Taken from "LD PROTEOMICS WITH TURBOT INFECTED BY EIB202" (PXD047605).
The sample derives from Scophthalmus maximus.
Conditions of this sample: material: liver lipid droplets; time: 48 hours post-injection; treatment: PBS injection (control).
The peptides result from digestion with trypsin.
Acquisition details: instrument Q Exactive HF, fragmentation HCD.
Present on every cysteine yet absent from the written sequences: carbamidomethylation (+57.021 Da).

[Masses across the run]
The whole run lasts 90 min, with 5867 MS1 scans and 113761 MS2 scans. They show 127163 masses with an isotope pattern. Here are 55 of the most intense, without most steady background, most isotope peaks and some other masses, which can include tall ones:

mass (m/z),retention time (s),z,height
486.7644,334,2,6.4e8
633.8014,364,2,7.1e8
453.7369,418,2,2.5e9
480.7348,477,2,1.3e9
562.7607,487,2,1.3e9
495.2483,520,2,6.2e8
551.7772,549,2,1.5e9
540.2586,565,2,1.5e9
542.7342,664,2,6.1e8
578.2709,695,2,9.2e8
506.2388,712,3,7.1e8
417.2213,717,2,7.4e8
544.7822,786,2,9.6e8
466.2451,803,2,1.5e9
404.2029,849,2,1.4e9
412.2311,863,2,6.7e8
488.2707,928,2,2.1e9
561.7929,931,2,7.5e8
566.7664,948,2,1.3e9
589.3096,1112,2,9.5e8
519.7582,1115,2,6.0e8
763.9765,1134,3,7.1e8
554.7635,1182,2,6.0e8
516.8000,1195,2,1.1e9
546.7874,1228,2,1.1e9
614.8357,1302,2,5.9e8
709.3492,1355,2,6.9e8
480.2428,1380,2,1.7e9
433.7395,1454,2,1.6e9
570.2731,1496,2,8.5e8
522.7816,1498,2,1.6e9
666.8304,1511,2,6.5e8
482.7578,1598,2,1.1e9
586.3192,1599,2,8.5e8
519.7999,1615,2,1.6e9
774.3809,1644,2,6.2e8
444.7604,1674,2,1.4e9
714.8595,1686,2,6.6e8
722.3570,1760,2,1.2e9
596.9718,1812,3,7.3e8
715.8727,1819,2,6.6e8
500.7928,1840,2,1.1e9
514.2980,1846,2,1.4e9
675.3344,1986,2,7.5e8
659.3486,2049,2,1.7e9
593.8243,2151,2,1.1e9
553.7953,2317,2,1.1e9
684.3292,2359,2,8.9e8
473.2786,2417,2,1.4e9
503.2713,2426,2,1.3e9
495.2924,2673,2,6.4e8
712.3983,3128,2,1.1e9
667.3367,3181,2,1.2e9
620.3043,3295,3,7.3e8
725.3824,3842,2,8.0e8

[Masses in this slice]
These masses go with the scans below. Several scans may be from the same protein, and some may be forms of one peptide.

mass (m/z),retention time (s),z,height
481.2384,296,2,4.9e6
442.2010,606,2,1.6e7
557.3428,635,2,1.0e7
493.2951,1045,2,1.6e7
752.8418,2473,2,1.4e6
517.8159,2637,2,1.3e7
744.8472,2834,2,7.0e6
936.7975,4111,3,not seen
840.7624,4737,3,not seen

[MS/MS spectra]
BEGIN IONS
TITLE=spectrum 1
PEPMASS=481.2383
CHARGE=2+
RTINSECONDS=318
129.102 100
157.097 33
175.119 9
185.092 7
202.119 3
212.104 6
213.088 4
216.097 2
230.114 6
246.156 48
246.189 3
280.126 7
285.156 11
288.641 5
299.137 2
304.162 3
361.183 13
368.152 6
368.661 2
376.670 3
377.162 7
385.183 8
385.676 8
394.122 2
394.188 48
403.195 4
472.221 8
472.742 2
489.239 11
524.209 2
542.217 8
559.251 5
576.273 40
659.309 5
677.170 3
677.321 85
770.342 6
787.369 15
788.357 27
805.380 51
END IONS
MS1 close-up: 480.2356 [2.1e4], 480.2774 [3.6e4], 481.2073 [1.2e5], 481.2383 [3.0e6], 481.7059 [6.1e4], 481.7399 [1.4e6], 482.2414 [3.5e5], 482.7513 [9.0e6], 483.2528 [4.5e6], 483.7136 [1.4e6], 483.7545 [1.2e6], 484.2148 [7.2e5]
Leading candidate: GVQTSQDAR
Reliability: 0.99
Not ruled out: none found
From: Calreticulin (LOC118318042, A0A8D2ZVB7)
Fragment assignments: 129.102 a2 | 157.097 b2 | 175.119 y1 | 202.119 QT-CO internal | 212.104 QT-H2O internal | 216.097 SQ internal | 230.114 QT internal | 246.156 y2 | 280.126 y5-NH3++ | 285.156 b3 | 288.641 y5++ | 361.183 y3 | 394.188 y7-H2O++ | 403.195 y7++ | 489.239 y4 | 559.251 y5-NH3 | 576.273 y5 | 659.309 y6-H2O | 677.321 y6 | 788.357 y7-NH3 | 805.380 y7

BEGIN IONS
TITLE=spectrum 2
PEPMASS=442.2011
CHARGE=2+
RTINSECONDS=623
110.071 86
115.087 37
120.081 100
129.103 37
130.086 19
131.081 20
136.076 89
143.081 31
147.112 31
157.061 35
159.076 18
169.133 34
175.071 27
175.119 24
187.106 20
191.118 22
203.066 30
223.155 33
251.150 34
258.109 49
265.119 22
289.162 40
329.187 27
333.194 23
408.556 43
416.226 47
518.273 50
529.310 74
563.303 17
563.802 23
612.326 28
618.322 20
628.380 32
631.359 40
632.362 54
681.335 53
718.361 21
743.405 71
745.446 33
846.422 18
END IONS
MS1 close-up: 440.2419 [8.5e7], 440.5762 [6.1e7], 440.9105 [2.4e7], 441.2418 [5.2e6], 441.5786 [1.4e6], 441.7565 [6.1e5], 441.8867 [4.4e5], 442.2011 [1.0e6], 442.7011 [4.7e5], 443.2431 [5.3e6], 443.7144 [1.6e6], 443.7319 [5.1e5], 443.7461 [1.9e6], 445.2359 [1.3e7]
Leading candidate: SDYGQWK
Reliability: 0.98
Not ruled out: none found
From: Calreticulin (LOC118318042, A0A8D2ZVB7)
Fragment assignments: 129.103 y1-H2O | 130.086 y1-NH3 | 136.076 immonium Y | 147.112 y1 | 175.071 a2 | 203.066 b2 | 333.194 y2 | 518.273 y4 | 681.335 y5

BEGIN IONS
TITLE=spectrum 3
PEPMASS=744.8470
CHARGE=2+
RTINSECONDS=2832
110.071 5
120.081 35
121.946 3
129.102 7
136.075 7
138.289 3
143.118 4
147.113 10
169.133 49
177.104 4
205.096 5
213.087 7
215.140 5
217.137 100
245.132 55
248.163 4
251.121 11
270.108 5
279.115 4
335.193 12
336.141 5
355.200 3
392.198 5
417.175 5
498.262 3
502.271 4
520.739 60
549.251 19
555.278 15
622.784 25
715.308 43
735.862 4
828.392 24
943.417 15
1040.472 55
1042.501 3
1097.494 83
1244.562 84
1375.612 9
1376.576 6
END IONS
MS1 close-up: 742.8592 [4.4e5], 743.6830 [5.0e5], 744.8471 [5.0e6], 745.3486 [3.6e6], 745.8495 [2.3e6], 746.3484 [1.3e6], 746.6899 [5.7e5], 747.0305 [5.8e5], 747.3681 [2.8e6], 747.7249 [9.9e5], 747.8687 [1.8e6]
Leading candidate: IMFGPDICGYSTK
Reliability: 0.99
Not ruled out: none found
From: Calreticulin (LOC118318042, A0A8D2ZVB7)
Fragment assignments: 120.081 immonium F | 129.102 y1-H2O | 136.075 immonium Y | 147.113 y1 | 177.104 FG-CO internal | 205.096 FG internal | 213.087 PD internal | 217.137 a2 | 245.132 b2 | 248.163 y2 | 251.121 MF-CO internal | 270.108 GPD internal | 279.115 MF internal | 335.193 y3 | 392.198 b3 | 417.175 FGPD internal | 520.739 y9++ | 549.251 y10++ | 555.278 y5 | 622.784 y11++ | 715.308 y6 | 828.392 y7 | 943.417 y8 | 1040.472 y9 | 1097.494 y10 | 1244.562 y11 | 1375.612 y12

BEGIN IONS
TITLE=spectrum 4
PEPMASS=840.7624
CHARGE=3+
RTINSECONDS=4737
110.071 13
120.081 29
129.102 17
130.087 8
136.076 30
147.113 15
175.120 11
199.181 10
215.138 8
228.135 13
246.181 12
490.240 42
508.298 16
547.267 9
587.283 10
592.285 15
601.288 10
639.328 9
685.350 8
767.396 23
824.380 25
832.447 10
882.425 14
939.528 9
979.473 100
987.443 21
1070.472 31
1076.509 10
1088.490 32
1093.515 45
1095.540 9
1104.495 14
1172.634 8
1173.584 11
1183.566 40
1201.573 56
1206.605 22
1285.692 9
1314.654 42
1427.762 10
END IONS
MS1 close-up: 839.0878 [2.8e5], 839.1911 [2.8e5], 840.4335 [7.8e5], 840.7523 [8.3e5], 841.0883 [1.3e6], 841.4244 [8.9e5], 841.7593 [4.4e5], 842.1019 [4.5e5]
Leading candidate: DDELTHLYTLILNPDQTYEVK
Reliability: 0.90
Not ruled out: none found
From: Calreticulin (LOC118318042, A0A8D2ZVB7)
Fragment assignments: 110.071 immonium H | 129.102 y1-H2O | 130.087 y1-NH3 | 136.076 immonium Y | 147.113 y1 | 215.138 LT internal | 228.135 LN internal | 246.181 y2 | 490.240 y8++ | 547.267 y9++ | 592.285 b10-H2O++ | 601.288 b10++ | 639.328 y5 | 767.396 y6 | 824.380 b7 | 882.425 y7 | 979.473 y8 | 987.443 b8 | 1070.472 b9-H2O | 1088.490 b9 | 1093.515 y9 | 1173.584 a10 | 1183.566 b10-H2O | 1201.573 b10 | 1206.605 y10 | 1314.654 b11

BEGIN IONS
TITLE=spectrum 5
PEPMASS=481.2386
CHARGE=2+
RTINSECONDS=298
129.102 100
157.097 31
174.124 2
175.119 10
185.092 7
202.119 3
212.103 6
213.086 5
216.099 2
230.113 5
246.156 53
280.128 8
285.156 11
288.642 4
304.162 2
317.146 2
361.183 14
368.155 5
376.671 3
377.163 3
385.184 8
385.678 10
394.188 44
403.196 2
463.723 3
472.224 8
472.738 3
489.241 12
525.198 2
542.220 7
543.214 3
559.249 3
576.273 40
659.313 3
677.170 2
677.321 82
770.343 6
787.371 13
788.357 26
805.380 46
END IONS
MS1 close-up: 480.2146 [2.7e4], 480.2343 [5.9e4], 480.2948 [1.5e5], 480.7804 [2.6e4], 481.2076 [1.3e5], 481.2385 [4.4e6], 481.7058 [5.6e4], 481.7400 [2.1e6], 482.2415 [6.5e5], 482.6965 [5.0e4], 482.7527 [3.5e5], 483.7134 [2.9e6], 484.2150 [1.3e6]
The same precursor as scan 1 and at about the same time. Recurring here: scan 1's y2, y3, y4, y5, y5++, y6, y7 and y7++.
Leading candidate: GVQTSQDAR
Reliability: 0.99
Not ruled out: none found
From: Calreticulin (LOC118318042, A0A8D2ZVB7)
Fragment assignments: 129.102 a2 | 157.097 b2 | 175.119 y1 | 202.119 QT-CO internal | 212.103 QT-H2O internal | 216.099 SQ internal | 230.113 QT internal | 246.156 y2 | 280.128 y5-NH3++ | 285.156 b3 | 288.642 y5++ | 317.146 QTS internal | 361.183 y3 | 394.188 y7-H2O++ | 403.196 y7++ | 489.241 y4 | 559.249 y5-NH3 | 576.273 y5 | 659.313 y6-H2O | 677.321 y6 | 788.357 y7-NH3 | 805.380 y7

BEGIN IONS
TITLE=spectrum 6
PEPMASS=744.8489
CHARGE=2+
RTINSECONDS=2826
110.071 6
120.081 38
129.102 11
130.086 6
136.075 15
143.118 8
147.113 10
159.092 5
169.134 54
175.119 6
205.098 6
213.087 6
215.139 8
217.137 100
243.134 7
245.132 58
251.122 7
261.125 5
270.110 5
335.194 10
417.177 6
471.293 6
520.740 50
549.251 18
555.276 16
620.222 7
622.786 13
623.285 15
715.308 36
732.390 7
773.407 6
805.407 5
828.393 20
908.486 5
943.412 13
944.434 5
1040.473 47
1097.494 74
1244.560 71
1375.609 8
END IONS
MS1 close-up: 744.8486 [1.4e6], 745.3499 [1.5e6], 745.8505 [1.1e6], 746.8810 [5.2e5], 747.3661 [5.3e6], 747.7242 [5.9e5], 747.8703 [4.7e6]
Same precursor as scan 3 and at about the same time. The peaks in common include that scan's y8, y9, y9++, y10, y10++, y11, y11++ and y12.
Leading candidate: IMFGPDICGYSTK
Reliability: 0.99
Not ruled out: none found
From: Calreticulin (LOC118318042, A0A8D2ZVB7)
Fragment assignments: 120.081 immonium F | 129.102 y1-H2O | 130.086 y1-NH3 | 136.075 immonium Y | 147.113 y1 | 205.098 FG internal | 213.087 PD internal | 217.137 a2 | 245.132 b2 | 270.110 GPD internal | 335.194 y3 | 417.177 FGPD internal | 520.740 y9++ | 549.251 y10++ | 555.276 y5 | 622.786 y11++ | 623.285 y11++ isotope | 715.308 y6 | 828.393 y7 | 943.412 y8 | 1040.473 y9 | 1097.494 y10 | 1244.560 y11 | 1375.609 y12

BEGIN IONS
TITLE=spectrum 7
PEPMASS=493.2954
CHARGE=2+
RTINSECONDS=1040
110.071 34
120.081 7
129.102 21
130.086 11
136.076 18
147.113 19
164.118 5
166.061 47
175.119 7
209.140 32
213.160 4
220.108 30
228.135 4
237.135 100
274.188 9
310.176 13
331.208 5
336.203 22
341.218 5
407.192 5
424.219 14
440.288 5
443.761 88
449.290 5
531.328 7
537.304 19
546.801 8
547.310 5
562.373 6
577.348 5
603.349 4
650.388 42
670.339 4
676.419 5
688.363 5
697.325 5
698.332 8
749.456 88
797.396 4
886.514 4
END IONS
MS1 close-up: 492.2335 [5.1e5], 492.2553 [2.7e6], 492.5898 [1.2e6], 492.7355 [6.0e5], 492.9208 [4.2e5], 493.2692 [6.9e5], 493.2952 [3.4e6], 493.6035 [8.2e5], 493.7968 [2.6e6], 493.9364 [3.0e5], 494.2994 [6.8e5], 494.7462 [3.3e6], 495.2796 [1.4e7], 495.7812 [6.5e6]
Leading candidate: VHVILNYK
Reliability: 0.99
Not ruled out: none found
From: Calreticulin (LOC118318042, A0A8D2ZVB7)
Fragment assignments: 110.071 immonium H | 129.102 y1-H2O | 130.086 y1-NH3 | 136.076 immonium Y | 147.113 y1 | 209.140 a2 | 213.160 VI internal | 228.135 LN internal | 237.135 b2 | 310.176 y2 | 336.203 b3 | 341.218 ILN internal | 407.192 y3-NH3 | 424.219 y3 | 440.288 VILN internal | 443.761 y7++ | 449.290 b4 | 537.304 y4 | 562.373 b5 | 650.388 y5 | 676.419 b6 | 749.456 y6 | 886.514 y7

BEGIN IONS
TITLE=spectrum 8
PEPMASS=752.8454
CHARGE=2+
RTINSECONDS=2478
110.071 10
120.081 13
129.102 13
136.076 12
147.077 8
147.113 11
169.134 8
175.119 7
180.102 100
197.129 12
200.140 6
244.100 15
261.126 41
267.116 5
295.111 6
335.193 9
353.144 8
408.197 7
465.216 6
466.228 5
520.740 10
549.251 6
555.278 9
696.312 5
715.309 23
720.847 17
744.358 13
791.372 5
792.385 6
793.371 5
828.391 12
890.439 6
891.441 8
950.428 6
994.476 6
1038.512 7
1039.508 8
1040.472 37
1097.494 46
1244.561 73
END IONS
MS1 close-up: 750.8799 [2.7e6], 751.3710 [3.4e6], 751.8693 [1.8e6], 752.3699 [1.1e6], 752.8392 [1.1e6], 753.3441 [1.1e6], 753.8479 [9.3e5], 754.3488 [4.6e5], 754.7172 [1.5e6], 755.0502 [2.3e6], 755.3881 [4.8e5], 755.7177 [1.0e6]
Against scan 6, this peptide measures about 15.99 Da heavier. Recurring here: scan 6's y5, y6, y7, y9, y9++, y10, y10++ and y11. Shifted by that mass: scan 6's b2 to 261.126.
Leading candidate: IM[+15.9949]FGPDICGYSTK
Reliability: 0.99
Not ruled out: none found
From: Calreticulin (LOC118318042, A0A8D2ZVB7)
Fragment assignments: 120.081 immonium F | 129.102 y1-H2O | 136.076 immonium Y | 147.113 y1 | 197.129 b2-CH4SO | 261.126 b2 | 267.116 M[+15.9949]F-CO internal | 295.111 M[+15.9949]F internal | 335.193 y3 | 408.197 b3 | 465.216 b4 | 520.740 y9++ | 549.251 y10++ | 555.278 y5 | 715.309 y6 | 720.847 prec-CH4SO++ | 828.391 y7 | 1040.472 y9 | 1097.494 y10 | 1244.561 y11

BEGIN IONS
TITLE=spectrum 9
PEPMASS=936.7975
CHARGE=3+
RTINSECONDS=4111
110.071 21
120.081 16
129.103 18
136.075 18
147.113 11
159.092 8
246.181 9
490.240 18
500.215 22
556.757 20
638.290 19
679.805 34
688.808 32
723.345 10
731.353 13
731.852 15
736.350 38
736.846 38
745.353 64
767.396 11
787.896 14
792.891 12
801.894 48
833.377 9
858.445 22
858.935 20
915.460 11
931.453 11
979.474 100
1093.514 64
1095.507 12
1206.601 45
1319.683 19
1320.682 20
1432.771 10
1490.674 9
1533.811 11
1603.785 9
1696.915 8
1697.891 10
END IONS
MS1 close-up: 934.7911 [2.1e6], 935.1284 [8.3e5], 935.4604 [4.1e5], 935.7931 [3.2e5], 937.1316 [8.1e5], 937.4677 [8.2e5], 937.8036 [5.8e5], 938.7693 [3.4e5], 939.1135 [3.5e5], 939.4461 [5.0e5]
Relative to scan 4, this peptide measures about 288.11 Da heavier. Recurring here: that scan's y1, y2, y6, y8, y8++, y9 and y10. Moved by the same mass, divided by the ion's charge: that scan's b10++ to 745.353 (b12++ here).
Leading candidate: CKDDELTHLYTLILNPDQTYEVK
Reliability: 0.99
Not ruled out: none found
From: Calreticulin (LOC118318042, A0A8D2ZVB7)
Fragment assignments: 110.071 immonium H | 129.103 y1-H2O | 136.075 immonium Y | 147.113 y1 | 246.181 y2 | 490.240 y8++ | 500.215 b8++ | 556.757 b9++ | 638.290 b10++ | 679.805 b11-H2O++ | 688.808 b11++ | 736.350 b12-H2O++ | 736.846 b12-NH3++ | 745.353 b12++ | 767.396 y6 | 792.891 b13-H2O++ | 801.894 b13++ | 858.445 b14++ | 915.460 b15++ | 979.474 y8 | 1093.514 y9 | 1206.601 y10 | 1319.683 y11 | 1320.682 y11 isotope | 1432.771 y12 | 1533.811 y13

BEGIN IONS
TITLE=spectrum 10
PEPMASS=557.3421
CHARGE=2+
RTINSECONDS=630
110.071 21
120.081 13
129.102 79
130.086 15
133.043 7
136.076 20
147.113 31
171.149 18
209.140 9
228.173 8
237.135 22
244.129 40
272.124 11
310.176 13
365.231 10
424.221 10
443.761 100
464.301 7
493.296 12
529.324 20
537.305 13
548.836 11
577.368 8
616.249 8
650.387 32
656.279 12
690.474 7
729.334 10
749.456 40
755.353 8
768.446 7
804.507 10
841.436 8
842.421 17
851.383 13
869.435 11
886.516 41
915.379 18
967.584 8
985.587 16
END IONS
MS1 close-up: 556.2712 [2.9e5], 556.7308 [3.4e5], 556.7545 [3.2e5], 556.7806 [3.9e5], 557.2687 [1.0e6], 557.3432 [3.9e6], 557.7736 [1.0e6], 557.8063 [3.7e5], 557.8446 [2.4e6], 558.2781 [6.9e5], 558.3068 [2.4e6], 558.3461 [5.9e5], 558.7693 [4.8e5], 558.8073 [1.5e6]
Relative to scan 7, this peptide measures about 128.09 Da heavier. Shared peaks include scan 7's y1, y2, y3, y4, y5, y6, y7 and y7++. Shifted by that mass: scan 7's b2 to 365.231 (b3 here), b3 to 464.301 (b4 here), b5 to 690.474 (b6 here), b6 to 804.507 (b7 here).
Leading candidate: KVHVILNYK
Reliability: 0.99
Not ruled out: none found
From: Calreticulin (LOC118318042, A0A8D2ZVB7)
Fragment assignments: 110.071 immonium H | 129.102 y1-H2O | 130.086 y1-NH3 | 136.076 immonium Y | 147.113 y1 | 209.140 VH-CO internal | 228.173 b2 | 237.135 VH internal | 310.176 y2 | 365.231 b3 | 424.221 y3 | 443.761 y7++ | 464.301 b4 | 493.296 y8++ | 537.305 y4 | 548.836 prec-NH3++ | 650.387 y5 | 690.474 b6 | 749.456 y6 | 804.507 b7 | 886.516 y7 | 967.584 b8 | 985.587 y8

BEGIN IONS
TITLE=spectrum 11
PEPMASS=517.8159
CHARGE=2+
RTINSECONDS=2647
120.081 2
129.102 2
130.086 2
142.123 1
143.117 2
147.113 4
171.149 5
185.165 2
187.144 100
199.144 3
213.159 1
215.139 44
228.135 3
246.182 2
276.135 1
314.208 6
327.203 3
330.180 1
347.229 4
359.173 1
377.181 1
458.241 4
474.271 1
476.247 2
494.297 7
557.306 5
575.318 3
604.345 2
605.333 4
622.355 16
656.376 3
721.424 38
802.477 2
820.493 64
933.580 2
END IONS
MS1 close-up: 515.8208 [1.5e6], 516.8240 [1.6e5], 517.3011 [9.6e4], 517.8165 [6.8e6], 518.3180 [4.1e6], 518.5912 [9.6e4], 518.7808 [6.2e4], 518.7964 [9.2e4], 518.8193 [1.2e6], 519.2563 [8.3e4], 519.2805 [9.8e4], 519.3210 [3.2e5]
Leading candidate: TLVVQFTVK
Reliability: 0.99
Not ruled out: none found
From: Calreticulin (LOC118318042, A0A8D2ZVB7)
Fragment assignments: 120.081 immonium F | 129.102 y1-H2O | 130.086 y1-NH3 | 147.113 y1 | 171.149 VV-CO internal | 185.165 LV-CO internal | 187.144 a2 | 199.144 VV internal | 213.159 LV internal | 215.139 b2 | 228.135 VQ internal | 246.182 y2 | 276.135 QF internal | 314.208 b3 | 327.203 VVQ internal | 347.229 y3 | 359.173 QFT-H2O internal | 377.181 QFT internal | 474.271 VVQF internal | 494.297 y4 | 604.345 y5-H2O | 605.333 y5-NH3 | 622.355 y5 | 721.424 y6 | 802.477 y7-H2O | 820.493 y7 | 933.580 y8

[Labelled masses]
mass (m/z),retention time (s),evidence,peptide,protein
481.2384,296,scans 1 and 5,GVQTSQDAR,Calreticulin (A0A8D2ZVB7)
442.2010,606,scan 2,SDYGQWK,Calreticulin (A0A8D2ZVB7)
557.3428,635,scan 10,KVHVILNYK,Calreticulin (A0A8D2ZVB7)
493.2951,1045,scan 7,VHVILNYK,Calreticulin (A0A8D2ZVB7)
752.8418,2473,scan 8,IM[+15.9949]FGPDICGYSTK,Calreticulin (A0A8D2ZVB7)
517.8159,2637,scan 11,TLVVQFTVK,Calreticulin (A0A8D2ZVB7)
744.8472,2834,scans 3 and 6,IMFGPDICGYSTK,Calreticulin (A0A8D2ZVB7)
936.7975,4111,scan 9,CKDDELTHLYTLILNPDQTYEVK,Calreticulin (A0A8D2ZVB7)
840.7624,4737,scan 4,DDELTHLYTLILNPDQTYEVK,Calreticulin (A0A8D2ZVB7)

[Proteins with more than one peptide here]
- Scans 1, 2, 3, 4, 5, 6, 7, 8, 9, 10 and 11: 8 peptides of Calreticulin (LOC118318042, A0A8D2ZVB7). These scans cover residues 105-111, 126-134, 151-159, 191-212 and 224-246 of its 490 residues.